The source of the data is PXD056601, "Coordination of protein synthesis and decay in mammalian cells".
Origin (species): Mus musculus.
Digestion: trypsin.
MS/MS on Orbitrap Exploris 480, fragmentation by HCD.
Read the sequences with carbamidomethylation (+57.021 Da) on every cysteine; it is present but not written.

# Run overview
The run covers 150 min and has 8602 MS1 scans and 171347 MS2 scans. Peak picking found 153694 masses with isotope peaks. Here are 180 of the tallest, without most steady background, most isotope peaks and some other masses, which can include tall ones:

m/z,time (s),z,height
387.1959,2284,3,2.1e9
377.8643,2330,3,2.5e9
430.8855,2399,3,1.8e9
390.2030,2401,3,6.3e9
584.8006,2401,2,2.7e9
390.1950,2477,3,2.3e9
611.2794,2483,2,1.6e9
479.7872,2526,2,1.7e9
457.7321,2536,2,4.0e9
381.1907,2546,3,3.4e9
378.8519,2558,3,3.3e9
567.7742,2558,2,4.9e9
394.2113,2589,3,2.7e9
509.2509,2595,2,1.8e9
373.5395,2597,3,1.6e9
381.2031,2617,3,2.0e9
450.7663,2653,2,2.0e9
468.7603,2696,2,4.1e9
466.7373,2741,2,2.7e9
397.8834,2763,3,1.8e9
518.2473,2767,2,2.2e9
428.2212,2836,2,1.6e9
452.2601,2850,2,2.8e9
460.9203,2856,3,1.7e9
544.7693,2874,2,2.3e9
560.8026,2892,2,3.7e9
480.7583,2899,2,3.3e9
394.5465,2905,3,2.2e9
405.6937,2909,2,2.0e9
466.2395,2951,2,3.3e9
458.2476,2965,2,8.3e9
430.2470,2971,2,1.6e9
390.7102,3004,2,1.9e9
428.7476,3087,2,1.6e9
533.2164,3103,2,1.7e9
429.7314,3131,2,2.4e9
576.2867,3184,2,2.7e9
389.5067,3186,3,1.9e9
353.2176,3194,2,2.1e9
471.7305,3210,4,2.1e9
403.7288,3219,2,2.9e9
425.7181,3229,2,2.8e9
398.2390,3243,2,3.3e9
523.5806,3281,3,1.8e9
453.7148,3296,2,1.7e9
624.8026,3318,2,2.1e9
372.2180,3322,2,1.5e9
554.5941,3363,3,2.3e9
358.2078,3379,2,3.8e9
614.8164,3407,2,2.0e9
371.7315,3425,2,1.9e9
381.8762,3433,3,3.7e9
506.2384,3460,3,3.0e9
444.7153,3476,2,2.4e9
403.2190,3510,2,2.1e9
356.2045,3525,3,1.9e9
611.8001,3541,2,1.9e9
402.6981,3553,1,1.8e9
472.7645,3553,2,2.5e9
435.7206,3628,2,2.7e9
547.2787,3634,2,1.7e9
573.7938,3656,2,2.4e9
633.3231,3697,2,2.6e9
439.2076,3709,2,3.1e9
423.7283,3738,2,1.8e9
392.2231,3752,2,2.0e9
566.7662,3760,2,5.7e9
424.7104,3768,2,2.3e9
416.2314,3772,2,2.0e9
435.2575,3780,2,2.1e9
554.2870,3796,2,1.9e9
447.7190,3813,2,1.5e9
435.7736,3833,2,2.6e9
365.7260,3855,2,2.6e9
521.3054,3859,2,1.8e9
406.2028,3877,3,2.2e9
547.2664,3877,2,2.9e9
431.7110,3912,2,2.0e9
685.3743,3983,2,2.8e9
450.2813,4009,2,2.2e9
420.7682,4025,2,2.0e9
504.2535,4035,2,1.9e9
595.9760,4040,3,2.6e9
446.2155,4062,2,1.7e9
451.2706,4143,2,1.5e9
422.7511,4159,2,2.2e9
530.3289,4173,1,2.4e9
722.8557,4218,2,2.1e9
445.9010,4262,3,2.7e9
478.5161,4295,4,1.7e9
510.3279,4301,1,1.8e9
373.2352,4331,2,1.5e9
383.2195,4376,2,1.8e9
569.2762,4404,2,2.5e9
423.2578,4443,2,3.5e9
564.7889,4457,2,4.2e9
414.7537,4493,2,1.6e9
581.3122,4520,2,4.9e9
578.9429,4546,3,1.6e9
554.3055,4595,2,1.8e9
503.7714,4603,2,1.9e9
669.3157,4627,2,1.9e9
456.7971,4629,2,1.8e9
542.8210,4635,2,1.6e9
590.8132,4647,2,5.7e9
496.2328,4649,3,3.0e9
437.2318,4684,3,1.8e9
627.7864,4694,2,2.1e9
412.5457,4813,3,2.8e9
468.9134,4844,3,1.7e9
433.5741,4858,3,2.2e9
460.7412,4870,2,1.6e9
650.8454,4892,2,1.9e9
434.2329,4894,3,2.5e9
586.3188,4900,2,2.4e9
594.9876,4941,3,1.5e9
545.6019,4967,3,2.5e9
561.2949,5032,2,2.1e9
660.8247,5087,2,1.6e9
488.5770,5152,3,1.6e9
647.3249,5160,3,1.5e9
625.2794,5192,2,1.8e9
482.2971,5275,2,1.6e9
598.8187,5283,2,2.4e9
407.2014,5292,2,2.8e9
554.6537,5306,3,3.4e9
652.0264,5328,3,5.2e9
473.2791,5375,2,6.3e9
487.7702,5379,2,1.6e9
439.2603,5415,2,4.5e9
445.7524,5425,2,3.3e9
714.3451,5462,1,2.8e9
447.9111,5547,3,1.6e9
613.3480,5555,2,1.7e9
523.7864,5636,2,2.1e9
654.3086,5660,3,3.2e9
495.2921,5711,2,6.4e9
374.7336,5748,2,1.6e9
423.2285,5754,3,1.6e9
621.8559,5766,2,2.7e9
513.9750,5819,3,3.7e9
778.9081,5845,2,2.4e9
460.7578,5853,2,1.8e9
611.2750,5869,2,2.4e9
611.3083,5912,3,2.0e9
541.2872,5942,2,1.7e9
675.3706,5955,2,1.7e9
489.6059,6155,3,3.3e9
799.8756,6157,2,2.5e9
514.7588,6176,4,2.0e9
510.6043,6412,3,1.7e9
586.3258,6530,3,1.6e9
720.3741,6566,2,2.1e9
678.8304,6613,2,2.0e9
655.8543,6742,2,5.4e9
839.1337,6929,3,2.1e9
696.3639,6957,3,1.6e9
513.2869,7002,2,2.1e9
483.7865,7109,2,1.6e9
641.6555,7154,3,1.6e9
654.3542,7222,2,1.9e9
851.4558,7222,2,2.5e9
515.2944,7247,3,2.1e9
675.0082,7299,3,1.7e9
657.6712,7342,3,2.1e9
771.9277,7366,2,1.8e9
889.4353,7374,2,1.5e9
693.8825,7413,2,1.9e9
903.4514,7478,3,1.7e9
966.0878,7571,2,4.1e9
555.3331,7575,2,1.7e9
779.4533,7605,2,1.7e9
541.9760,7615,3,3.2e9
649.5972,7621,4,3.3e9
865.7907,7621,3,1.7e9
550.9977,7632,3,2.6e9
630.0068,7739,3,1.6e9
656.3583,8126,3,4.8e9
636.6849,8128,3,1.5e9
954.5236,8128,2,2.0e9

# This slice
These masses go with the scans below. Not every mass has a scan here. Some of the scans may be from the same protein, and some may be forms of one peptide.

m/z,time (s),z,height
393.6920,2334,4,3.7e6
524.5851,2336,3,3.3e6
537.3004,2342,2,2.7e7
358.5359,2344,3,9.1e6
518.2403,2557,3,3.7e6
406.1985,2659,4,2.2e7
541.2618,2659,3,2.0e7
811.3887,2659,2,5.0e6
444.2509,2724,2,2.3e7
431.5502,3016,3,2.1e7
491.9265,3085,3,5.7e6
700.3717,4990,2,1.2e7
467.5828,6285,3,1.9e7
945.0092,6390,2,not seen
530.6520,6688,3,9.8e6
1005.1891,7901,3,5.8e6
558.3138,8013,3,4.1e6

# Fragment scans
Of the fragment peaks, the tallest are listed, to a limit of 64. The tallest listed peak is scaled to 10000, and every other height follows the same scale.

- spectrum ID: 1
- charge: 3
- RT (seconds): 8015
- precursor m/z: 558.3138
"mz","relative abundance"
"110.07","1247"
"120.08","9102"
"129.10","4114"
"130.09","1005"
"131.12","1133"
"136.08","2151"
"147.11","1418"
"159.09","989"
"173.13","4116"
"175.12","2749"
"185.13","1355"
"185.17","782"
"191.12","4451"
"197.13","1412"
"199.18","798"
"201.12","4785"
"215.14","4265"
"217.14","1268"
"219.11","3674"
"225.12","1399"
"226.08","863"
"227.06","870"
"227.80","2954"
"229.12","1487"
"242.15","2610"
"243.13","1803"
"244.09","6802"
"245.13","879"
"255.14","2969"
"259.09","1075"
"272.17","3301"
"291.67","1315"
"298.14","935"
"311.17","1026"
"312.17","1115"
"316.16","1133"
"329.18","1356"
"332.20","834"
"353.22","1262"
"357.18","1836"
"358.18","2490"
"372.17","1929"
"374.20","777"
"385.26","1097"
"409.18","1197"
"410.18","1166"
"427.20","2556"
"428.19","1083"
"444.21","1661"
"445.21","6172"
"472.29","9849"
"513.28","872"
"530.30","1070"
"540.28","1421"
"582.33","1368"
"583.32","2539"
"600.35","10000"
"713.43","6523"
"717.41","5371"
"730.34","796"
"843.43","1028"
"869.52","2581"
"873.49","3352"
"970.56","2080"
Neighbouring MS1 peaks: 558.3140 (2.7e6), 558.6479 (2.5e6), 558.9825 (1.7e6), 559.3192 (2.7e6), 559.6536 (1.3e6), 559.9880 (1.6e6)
Best match: AFLEELTGVLQSLPR (near certain, 99%)
From: Serine/threonine-protein kinase 11-interacting protein (Stk11ip, Q3TAA7)
What each peak is:
175.12	y1
272.17	y2
385.26	y3
472.29	y4
600.35	y5
713.43	y6
869.52	y8
970.56	y9
219.11	b2
332.20	b3
255.14	y2-NH3
582.33	y5-H2O
583.32	y5-NH3
291.67	y5-H2O 2+
843.43	b8-H2O
191.12	a2
173.13	internal-SL-CO
197.13	internal-LT-H2O
201.12	internal-SL
215.14	internal-LT
242.15	internal-LQ
259.09	internal-EE
311.17	internal-LQS-H2O
329.18	internal-LQS
120.08	immonium F

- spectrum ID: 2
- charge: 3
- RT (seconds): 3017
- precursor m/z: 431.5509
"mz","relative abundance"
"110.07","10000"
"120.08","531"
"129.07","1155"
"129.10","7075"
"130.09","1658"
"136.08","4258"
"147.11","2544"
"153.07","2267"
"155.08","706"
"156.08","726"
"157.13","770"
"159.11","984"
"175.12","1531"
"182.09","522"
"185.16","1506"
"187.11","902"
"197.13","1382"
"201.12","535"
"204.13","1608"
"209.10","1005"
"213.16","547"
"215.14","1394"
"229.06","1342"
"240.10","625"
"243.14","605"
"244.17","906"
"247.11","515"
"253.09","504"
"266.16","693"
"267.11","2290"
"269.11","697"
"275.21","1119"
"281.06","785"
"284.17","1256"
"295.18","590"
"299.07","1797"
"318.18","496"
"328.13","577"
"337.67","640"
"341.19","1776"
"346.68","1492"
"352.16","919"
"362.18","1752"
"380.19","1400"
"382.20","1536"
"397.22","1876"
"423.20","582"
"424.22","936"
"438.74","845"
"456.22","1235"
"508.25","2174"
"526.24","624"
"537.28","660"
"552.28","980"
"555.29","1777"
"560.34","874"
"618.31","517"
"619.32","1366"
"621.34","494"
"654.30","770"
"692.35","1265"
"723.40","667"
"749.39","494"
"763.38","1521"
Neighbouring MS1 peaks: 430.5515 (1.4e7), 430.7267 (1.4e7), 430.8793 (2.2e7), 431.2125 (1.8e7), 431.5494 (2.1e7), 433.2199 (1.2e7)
Best match: HELQLEQMHK (near certain, 99%)
From: Serine/threonine-protein kinase 10 (Stk10, O55098)
What each peak is:
147.11	y1
284.17	y2
267.11	b2
380.19	b3
508.25	b4
621.34	b5
129.10	y1-H2O
130.09	y1-NH3
266.16	y2-H2O
526.24	y4-NH3
654.30	y5-H2O
362.18	b3-H2O
110.07	immonium H

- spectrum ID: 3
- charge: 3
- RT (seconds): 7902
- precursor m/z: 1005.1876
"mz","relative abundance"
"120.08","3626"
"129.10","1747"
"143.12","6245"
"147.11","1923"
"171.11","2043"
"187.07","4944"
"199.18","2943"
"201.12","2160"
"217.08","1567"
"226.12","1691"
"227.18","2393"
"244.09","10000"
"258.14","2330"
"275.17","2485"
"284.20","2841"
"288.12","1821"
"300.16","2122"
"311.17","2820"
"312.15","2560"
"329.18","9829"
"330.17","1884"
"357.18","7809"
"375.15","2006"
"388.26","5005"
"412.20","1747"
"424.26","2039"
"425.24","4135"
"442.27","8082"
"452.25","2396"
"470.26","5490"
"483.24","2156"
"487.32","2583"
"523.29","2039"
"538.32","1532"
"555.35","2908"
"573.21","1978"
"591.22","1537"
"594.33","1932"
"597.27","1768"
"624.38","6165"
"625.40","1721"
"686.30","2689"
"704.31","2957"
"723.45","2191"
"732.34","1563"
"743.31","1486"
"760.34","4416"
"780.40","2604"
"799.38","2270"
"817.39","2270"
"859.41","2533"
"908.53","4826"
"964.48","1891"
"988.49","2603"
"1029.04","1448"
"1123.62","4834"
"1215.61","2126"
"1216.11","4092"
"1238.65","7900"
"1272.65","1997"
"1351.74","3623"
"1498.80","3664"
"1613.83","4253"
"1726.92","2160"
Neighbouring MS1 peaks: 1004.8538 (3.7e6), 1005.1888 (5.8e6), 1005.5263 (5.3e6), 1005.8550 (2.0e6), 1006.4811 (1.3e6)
Best match: GEGILISSEASELLDFIDSQGQVHVIQK picked at isotope +1 (near certain, 99%)
From: Tubulin--tyrosine ligase (Ttl, P38585)
What each peak is:
147.11	y1
275.17	y2
388.26	y3
487.32	y4
624.38	y5
723.45	y6
908.53	y8
1123.62	y10
1238.65	y11
1351.74	y12
1498.80	y13
1613.83	y14
1726.92	y15
1215.61	y22 2+
187.07	b2
244.09	b3
357.18	b4
470.26	b5
129.10	y1-H2O
258.14	y2-NH3
452.25	b5-H2O
329.18	a4
442.27	a5
143.12	internal-GI-CO
171.11	internal-GI
199.18	internal-IL-CO
201.12	internal-IS
217.08	internal-SE
227.18	internal-IL
284.20	internal-GIL
288.12	internal-SEA
300.16	internal-EGI
375.15	internal-SSEA
120.08	immonium F
1216.11	y22 2+ isotope

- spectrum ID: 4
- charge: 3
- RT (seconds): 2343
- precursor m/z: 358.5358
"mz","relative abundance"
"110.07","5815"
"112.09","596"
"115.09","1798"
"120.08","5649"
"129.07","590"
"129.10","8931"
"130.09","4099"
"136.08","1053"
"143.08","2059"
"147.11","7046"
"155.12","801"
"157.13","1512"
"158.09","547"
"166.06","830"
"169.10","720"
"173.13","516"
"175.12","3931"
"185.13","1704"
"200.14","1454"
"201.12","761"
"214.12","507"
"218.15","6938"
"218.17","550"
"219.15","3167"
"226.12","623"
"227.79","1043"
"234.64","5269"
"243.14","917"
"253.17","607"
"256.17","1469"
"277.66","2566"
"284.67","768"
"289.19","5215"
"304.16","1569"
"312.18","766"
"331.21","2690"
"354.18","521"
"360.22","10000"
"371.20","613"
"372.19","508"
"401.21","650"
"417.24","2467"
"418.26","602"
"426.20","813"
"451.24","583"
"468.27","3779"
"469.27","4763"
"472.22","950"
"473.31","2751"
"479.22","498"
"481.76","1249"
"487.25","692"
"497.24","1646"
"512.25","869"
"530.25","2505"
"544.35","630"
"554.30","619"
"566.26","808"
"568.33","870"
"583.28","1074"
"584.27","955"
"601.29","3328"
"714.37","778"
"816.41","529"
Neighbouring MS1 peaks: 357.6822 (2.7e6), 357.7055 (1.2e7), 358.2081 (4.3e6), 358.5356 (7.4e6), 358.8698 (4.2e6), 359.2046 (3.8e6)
Best match: NKETGALAAAK (near certain, 99%)
From: Serine/threonine-protein kinase 10 (Stk10, O55098)
What each peak is:
147.11	y1
218.15	y2
289.19	y3
360.22	y4
473.31	y5
544.35	y6
243.14	b2
372.19	b3
530.25	b5
601.29	b6
714.37	b7
129.10	y1-H2O
130.09	y1-NH3
200.14	y2-H2O
201.12	y2-NH3
226.12	b2-NH3
354.18	b3-H2O
512.25	b5-H2O
583.28	b6-H2O
214.12	internal-AAA
256.17	internal-ALA

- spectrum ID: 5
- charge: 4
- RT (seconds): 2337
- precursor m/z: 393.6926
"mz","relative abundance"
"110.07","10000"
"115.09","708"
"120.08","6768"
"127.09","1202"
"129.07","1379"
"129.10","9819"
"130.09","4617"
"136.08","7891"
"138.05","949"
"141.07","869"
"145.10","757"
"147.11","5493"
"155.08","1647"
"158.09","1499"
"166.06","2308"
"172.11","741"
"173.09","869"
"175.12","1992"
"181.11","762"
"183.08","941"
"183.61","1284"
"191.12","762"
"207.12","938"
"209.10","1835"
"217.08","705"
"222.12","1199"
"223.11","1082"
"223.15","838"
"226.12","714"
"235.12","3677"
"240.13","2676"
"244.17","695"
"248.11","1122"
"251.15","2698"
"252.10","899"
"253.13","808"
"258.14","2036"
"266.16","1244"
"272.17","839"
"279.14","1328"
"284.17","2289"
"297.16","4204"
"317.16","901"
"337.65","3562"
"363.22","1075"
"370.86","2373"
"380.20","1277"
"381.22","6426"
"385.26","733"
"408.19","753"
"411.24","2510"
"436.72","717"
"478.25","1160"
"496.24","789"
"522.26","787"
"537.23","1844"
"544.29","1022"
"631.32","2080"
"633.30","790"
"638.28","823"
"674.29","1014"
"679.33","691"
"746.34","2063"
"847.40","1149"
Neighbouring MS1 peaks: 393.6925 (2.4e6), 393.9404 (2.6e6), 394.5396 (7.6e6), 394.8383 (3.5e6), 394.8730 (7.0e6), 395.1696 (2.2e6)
Best match: EKGPQNATDSYPHK (near certain, 99%)
From: Pleiotropic regulator 1 (Plrg1, Q922V4)
What each peak is:
147.11	y1
284.17	y2
381.22	y3
191.12	y3 2+
544.29	y4
631.32	y5
746.34	y6
847.40	y7
258.14	b2
129.10	y1-H2O
130.09	y1-NH3
266.16	y2-H2O
363.22	y3-H2O
240.13	b2-H2O
297.16	b3-H2O
522.26	b5-H2O
127.09	internal-GP-CO
145.10	internal-AT-CO
155.08	internal-GP
173.09	internal-AT
207.12	internal-PH-CO
217.08	internal-TD
226.12	internal-PQ
235.12	internal-PH
411.24	internal-KGPQ
110.07	immonium H
136.08	immonium Y

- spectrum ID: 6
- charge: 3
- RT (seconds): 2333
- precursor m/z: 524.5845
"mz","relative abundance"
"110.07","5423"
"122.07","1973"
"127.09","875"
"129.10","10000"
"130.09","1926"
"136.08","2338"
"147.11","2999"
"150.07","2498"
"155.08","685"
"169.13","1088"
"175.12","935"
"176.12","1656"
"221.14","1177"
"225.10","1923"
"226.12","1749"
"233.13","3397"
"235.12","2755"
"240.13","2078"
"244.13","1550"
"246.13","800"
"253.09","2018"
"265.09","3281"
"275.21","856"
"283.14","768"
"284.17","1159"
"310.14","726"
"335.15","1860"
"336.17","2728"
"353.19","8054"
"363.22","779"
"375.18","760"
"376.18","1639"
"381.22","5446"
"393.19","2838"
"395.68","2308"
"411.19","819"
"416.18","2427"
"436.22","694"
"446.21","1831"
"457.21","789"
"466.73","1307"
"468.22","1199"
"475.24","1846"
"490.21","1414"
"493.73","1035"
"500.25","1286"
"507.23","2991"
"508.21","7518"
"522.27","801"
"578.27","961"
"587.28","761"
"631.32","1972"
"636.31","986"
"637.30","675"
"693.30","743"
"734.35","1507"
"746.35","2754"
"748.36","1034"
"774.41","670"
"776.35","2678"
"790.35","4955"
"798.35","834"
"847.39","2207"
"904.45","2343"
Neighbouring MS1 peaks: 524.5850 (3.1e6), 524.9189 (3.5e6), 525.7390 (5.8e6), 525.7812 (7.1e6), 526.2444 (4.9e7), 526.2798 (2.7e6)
Same neutral mass as scan 5, in a different charge state and at about the same time. Recurring here: that scan's y1, y2, y3, y5, y6 and y7.
Best match: EKGPQNATDSYPHK (very likely, 90%)
From: Pleiotropic regulator 1 (Plrg1, Q922V4)
What each peak is:
147.11	y1
284.17	y2
381.22	y3
631.32	y5
746.35	y6
847.39	y7
129.10	y1-H2O
130.09	y1-NH3
363.22	y3-H2O
240.13	b2-H2O
522.27	b5-H2O
636.31	b6-H2O
283.14	internal-GPQ
110.07	immonium H
136.08	immonium Y

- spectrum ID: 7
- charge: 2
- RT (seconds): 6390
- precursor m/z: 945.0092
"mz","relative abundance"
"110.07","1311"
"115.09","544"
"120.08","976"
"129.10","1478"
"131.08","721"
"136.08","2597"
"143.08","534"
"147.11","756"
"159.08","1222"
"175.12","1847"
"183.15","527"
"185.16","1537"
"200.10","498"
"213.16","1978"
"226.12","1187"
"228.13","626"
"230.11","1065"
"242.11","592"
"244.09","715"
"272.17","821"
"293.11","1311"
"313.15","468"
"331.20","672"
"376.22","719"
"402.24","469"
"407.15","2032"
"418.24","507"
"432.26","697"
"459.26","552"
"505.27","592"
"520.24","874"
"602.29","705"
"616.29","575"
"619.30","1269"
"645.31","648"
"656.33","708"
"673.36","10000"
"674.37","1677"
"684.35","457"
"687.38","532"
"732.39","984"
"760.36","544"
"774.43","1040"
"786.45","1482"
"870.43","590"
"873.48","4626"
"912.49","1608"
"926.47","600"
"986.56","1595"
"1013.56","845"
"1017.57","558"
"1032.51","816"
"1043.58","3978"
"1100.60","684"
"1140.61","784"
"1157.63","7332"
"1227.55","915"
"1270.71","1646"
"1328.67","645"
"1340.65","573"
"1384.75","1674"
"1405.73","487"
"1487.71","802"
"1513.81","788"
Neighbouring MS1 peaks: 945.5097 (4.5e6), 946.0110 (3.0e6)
Best match: LVYENINGLSIPSASGVR (near certain, 99%)
From: Fibroblast growth factor receptor substrate 2 (Frs2, Q8C180)
What each peak is:
175.12	y1
331.20	y3
418.24	y4
673.36	y7
786.45	y8
873.48	y9
986.56	y10
1043.58	y11
1157.63	y12
1270.71	y13
1384.75	y14
1513.81	y15
213.16	b2
376.22	b3
505.27	b4
619.30	b5
732.39	b6
656.33	y7-NH3
1140.61	y12-NH3
602.29	b5-NH3
185.16	a2
131.08	internal-SA-CO
159.08	internal-SA
228.13	internal-NI
244.09	internal-EN
293.11	internal-YE
407.15	internal-YEN
520.24	internal-YENI
136.08	immonium Y

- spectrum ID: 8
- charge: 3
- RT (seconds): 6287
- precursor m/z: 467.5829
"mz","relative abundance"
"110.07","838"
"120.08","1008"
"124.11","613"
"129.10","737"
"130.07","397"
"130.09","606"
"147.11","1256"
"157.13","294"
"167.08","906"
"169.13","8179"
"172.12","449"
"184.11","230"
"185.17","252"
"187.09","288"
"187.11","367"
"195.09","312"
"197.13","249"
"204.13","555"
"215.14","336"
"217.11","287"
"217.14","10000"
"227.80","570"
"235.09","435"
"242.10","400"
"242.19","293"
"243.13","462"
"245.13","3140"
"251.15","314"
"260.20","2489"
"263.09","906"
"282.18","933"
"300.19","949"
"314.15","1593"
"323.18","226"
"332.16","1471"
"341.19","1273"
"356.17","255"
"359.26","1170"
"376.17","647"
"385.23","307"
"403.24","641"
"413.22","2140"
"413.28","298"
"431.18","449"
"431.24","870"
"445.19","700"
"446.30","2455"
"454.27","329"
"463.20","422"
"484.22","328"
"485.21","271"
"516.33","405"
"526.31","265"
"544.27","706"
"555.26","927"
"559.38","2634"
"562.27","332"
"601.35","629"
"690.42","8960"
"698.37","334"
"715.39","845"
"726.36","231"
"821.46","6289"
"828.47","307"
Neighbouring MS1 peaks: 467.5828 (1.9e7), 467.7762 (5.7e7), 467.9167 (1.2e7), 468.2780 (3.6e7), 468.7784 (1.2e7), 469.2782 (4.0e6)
Best match: QMLEALNFLHGK (very likely, 90%)
From: Serine/threonine-protein kinase 10 (Stk10, O55098)
What each peak is:
147.11	y1
204.13	y2
341.19	y3
454.27	y4
601.35	y5
715.39	y6
828.47	y7
129.10	y1-H2O
130.09	y1-NH3
187.11	y2-NH3
323.18	y3-H2O
242.10	b2-H2O
356.17	b3-NH3
484.22	b4-H2O
555.26	b5-H2O
110.07	immonium H
120.08	immonium F
Another precursor seems to contribute: IMMLSVLK/2 at m/z 467.78, with b2 245.13, y2 260.20, y3 359.26, b3 376.17, y4 446.30, y5 559.38, y6 690.42, y7 821.46

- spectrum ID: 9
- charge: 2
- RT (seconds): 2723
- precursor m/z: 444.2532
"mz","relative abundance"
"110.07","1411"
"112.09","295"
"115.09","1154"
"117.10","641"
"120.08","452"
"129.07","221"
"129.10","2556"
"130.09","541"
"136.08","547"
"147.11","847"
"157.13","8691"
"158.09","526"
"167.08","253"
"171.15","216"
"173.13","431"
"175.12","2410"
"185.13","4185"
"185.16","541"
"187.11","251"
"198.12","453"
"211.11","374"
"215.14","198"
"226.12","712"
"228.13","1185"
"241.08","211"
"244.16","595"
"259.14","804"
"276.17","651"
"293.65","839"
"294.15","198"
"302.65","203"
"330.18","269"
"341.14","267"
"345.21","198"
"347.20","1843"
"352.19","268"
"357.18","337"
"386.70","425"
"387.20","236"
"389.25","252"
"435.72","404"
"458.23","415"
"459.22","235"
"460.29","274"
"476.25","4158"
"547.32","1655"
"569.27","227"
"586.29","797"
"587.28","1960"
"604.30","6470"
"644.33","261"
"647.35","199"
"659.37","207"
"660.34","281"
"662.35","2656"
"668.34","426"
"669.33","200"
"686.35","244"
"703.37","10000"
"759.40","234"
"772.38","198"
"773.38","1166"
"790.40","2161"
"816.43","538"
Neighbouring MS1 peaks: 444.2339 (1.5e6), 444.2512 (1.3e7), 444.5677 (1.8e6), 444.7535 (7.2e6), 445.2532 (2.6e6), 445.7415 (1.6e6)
Best match: AIVQEATR (very likely, 90%)
From: Delta-1-pyrroline-5-carboxylate dehydrogenase, mitochondrial (Aldh4a1, Q8CHT0)
What each peak is:
175.12	y1
276.17	y2
347.20	y3
476.25	y4
604.30	y5
302.65	y5 2+
703.37	y6
352.19	y6 2+
185.13	b2
158.09	y1-NH3
259.14	y2-NH3
330.18	y3-NH3
458.23	y4-H2O
459.22	y4-NH3
586.29	y5-H2O
587.28	y5-NH3
293.65	y5-H2O 2+
686.35	y6-NH3
157.13	a2
228.13	internal-VQ
357.18	internal-VQE
112.09	immonium R-NH3

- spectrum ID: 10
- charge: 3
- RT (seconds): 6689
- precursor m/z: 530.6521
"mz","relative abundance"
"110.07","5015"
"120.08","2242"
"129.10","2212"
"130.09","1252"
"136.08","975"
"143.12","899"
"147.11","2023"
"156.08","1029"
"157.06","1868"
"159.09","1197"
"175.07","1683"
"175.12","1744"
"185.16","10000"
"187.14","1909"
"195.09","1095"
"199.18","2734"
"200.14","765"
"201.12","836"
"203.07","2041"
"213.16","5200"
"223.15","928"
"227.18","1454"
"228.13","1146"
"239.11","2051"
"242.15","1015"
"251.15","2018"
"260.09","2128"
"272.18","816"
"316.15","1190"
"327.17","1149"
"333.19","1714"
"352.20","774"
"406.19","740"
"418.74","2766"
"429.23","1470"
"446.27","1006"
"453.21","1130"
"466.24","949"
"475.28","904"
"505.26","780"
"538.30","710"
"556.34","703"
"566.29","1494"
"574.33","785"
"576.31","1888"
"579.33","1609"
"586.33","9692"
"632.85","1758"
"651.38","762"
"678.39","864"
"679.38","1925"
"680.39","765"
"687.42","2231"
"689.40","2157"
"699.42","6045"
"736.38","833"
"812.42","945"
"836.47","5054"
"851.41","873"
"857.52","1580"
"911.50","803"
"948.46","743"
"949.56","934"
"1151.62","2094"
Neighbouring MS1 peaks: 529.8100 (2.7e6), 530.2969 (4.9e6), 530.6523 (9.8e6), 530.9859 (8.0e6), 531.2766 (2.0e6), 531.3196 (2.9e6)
Best match: IVLLSDIHLGPTVGR (near certain, 99%)
From: Transmembrane protein with metallophosphoesterase domain (Tmppe, D3Z286)
What each peak is:
175.12	y1
586.33	y6
836.47	y8
418.74	y8 2+
949.56	y9
475.28	y9 2+
1151.62	y11
576.31	y11 2+
632.85	y12 2+
689.40	y13 2+
213.16	b2
680.39	y13-H2O 2+
185.16	a2
175.07	internal-SD-CO
199.18	internal-LL-CO
201.12	internal-LS
203.07	internal-SD
223.15	internal-IH-CO
227.18	internal-LL
251.15	internal-IH
316.15	internal-LSD
429.23	internal-LLSD
453.21	internal-SDIH
110.07	immonium H

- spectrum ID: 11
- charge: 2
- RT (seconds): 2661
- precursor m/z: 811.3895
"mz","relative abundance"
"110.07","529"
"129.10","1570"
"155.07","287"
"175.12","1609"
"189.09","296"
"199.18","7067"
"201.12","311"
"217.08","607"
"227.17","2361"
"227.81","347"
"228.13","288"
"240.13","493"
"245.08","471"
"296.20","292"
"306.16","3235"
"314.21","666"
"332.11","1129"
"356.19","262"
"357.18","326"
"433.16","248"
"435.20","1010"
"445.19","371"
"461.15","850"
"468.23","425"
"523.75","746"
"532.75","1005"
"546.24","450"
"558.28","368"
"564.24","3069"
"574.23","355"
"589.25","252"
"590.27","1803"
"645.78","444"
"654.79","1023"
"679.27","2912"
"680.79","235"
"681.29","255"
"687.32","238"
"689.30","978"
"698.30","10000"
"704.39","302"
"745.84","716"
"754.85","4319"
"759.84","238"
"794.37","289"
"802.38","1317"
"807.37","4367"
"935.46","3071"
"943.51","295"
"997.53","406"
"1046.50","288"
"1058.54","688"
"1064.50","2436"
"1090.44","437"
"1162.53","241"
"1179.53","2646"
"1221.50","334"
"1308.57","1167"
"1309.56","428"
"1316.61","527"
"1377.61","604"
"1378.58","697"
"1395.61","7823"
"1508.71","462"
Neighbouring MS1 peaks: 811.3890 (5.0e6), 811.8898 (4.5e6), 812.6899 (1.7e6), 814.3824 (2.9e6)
Best match: IISEDEKKDEEMR (near certain, 99%)
From: Serine/threonine-protein kinase 10 (Stk10, O55098)
What each peak is:
175.12	y1
306.16	y2
435.20	y3
564.24	y4
679.27	y5
807.37	y6
935.46	y7
468.23	y7 2+
1064.50	y8
532.75	y8 2+
1179.53	y9
590.27	y9 2+
1308.57	y10
654.79	y10 2+
1395.61	y11
698.30	y11 2+
754.85	y12 2+
227.17	b2
314.21	b3
558.28	b5
687.32	b6
943.51	b8
1058.54	b9
1316.61	b11
546.24	y4-H2O
1046.50	y8-H2O
523.75	y8-H2O 2+
645.78	y10-H2O 2+
1378.58	y11-NH3
689.30	y11-H2O 2+
745.84	y12-H2O 2+
296.20	b3-H2O
199.18	a2
802.38	precursor-H2O 2+
189.09	internal-SE-CO
201.12	internal-IS
217.08	internal-SE
245.08	internal-ED
332.11	internal-SED
445.19	internal-ISED
461.15	internal-SEDE

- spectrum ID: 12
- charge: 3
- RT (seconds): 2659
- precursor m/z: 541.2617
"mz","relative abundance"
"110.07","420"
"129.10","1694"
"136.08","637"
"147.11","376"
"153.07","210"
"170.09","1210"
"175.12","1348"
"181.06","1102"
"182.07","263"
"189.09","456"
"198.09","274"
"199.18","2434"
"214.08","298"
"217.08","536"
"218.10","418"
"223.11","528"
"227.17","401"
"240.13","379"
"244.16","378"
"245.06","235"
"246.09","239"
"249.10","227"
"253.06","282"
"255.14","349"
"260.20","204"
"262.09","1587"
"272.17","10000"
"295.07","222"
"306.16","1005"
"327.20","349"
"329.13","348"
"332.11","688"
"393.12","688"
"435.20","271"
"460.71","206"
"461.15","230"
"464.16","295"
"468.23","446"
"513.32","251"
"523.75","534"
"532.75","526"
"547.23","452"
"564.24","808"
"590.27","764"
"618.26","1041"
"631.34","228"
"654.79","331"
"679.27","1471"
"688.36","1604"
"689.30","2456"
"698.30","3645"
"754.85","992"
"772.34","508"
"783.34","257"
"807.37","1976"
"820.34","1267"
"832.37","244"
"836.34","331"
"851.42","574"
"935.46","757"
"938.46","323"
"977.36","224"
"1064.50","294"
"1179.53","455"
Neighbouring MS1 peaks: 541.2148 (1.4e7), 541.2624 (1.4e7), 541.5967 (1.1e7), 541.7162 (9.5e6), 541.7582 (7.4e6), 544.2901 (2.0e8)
Same neutral mass as scan 11, at another charge and at about the same time. Recurring here: scan 11's y7 2+, y8, y8 2+, y9, y9 2+, y10 2+, y11 2+ and y12 2+.
Best match: IISEDEKKDEEMR (near certain, 99%)
From: Serine/threonine-protein kinase 10 (Stk10, O55098)
What each peak is:
175.12	y1
306.16	y2
435.20	y3
564.24	y4
679.27	y5
807.37	y6
935.46	y7
468.23	y7 2+
1064.50	y8
532.75	y8 2+
1179.53	y9
590.27	y9 2+
654.79	y10 2+
698.30	y11 2+
754.85	y12 2+
227.17	b2
523.75	y8-H2O 2+
689.30	y11-H2O 2+
199.18	a2
332.11	internal-SED
461.15	internal-SEDE
Another precursor seems to contribute: NM[Oxidation]MAACDPR/2 at m/z 541.21, with b2 262.09, y2 272.17, b3 393.12, b4 464.16, y4 547.23, y5 618.26, y7 820.34

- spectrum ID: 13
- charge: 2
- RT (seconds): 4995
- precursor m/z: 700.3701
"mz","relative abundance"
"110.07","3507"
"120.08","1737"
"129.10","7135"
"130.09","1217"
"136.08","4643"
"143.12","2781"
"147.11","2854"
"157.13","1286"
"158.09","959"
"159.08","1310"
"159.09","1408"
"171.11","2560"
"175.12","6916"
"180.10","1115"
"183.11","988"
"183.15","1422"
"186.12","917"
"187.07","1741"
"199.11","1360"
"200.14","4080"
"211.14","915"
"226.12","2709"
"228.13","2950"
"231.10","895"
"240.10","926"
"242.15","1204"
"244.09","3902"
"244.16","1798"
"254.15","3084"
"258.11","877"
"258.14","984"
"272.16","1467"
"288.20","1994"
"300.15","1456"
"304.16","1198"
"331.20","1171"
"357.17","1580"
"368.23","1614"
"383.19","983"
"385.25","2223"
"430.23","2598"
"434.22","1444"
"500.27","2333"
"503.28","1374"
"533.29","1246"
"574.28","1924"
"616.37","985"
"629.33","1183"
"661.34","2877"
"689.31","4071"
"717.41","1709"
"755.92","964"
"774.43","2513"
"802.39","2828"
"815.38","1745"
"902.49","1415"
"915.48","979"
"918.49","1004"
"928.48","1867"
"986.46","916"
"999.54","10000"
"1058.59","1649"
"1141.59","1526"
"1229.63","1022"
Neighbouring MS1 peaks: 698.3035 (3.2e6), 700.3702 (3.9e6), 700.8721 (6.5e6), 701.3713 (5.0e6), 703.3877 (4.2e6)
Best match: GLTEPQIQVVCR (near certain, 99%)
From: Serine/threonine-protein kinase 10 (Stk10, O55098)
What each peak is:
175.12	y1
434.22	y3
533.29	y4
661.34	y5
774.43	y6
902.49	y7
999.54	y8
500.27	y8 2+
1229.63	y10
171.11	b2
272.16	b3
158.09	y1-NH3
254.15	b3-H2O
383.19	b4-H2O
143.12	a2
244.16	a3

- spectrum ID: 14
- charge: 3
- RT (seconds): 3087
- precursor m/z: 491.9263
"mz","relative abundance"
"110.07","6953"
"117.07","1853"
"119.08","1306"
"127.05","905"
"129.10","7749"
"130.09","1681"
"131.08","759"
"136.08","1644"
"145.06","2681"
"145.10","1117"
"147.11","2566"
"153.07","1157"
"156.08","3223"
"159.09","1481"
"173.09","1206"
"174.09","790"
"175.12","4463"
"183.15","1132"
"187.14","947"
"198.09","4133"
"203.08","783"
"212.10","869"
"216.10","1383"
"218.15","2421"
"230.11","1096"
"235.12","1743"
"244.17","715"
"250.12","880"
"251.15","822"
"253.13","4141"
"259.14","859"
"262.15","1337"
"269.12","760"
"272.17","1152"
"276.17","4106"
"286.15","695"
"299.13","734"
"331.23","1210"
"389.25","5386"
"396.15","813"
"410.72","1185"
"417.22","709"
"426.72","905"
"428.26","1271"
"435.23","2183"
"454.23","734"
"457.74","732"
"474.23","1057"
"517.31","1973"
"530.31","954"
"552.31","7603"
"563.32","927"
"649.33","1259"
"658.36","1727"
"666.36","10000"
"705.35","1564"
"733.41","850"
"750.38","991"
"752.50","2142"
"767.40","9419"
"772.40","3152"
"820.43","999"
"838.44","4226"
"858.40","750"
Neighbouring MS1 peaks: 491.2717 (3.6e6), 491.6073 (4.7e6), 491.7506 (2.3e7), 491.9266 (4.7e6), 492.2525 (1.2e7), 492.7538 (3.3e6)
Best match: KKEDGEGNVWIAK (very likely, 90%)
From: Tubulin--tyrosine ligase (Ttl, P38585)
What each peak is:
147.11	y1
218.15	y2
331.23	y3
517.31	y4
129.10	b2 2+
858.40	b8
130.09	y1-NH3
159.09	immonium W
Another precursor seems to contribute: GSATNYITR/2 at m/z 491.75, with b2 145.06, y1 175.12, b3 216.10, y2 276.17, y3 389.25, y4 552.31, y5 666.36, y6 767.40, y7 838.44

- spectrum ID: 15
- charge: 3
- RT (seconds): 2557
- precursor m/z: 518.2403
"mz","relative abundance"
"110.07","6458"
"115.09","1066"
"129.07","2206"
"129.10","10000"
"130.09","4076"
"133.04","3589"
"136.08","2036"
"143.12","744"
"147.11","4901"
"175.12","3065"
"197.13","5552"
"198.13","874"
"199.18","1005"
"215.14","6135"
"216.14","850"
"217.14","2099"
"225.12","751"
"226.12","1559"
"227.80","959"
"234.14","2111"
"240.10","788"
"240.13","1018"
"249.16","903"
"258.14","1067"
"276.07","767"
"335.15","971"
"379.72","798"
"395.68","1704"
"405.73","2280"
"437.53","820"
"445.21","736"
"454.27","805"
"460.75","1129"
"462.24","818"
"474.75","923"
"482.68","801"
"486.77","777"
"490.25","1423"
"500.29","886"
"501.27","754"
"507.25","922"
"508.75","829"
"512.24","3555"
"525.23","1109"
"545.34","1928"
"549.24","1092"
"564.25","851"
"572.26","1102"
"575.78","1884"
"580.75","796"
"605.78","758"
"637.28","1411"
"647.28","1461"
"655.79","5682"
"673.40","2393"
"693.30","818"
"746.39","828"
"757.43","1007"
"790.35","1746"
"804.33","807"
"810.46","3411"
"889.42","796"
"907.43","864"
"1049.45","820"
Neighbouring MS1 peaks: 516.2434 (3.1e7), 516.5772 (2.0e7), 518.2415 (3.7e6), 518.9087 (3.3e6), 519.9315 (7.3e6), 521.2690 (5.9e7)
Best match: EICDKERDCLSK (near certain, 99%)
From: Serine/threonine-protein kinase 10 (Stk10, O55098)
What each peak is:
147.11	y1
234.14	y2
507.25	y4
907.43	y7
575.78	y9 2+
655.79	y10 2+
437.53	y10 3+
129.10	y1-H2O
130.09	y1-NH3
216.14	y2-H2O
889.42	y7-H2O
445.21	y7-H2O 2+
647.28	y10-NH3 2+
225.12	b2-H2O
215.14	a2
512.24	precursor-H2O 3+
133.04	immonium C(cam)

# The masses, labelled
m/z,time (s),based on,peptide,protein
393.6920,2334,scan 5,EKGPQNATDSYPHK,Plrg1
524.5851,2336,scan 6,EKGPQNATDSYPHK,Plrg1
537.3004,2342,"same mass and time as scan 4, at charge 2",NKETGALAAAK,Stk10
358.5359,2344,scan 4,NKETGALAAAK,Stk10
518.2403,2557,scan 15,EICDKERDCLSK,Stk10
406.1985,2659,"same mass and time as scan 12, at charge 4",IISEDEKKDEEMR,Stk10
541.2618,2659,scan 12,IISEDEKKDEEMR,Stk10
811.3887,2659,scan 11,IISEDEKKDEEMR,Stk10
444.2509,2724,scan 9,AIVQEATR,Aldh4a1
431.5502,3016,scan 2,HELQLEQMHK,Stk10
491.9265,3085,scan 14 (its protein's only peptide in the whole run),KKEDGEGNVWIAK,Ttl (rests on one peptide)
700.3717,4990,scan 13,GLTEPQIQVVCR,Stk10
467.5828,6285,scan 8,QMLEALNFLHGK,Stk10
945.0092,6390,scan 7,LVYENINGLSIPSASGVR,Frs2
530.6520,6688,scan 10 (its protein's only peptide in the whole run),IVLLSDIHLGPTVGR,Tmppe (rests on one peptide)
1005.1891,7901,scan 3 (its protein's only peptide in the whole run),GEGILISSEASELLDFIDSQGQVHVIQK picked at isotope +1,Ttl (rests on one peptide)
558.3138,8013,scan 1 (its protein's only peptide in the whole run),AFLEELTGVLQSLPR,Stk11ip (rests on one peptide)

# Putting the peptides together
- Scans 2, 4, 8, 11, 12, 13 and 15: 6 peptides of Serine/threonine-protein kinase 10 (Stk10, O55098). These scans cover residues 55-65, 128-151, 546-558, 586-595 and 719-730 of its 966 residues.
- Scans 3 and 14: 2 peptides of Tubulin--tyrosine ligase (Ttl, P38585). These scans cover residues 138-150 and 157-184 of its 377 residues.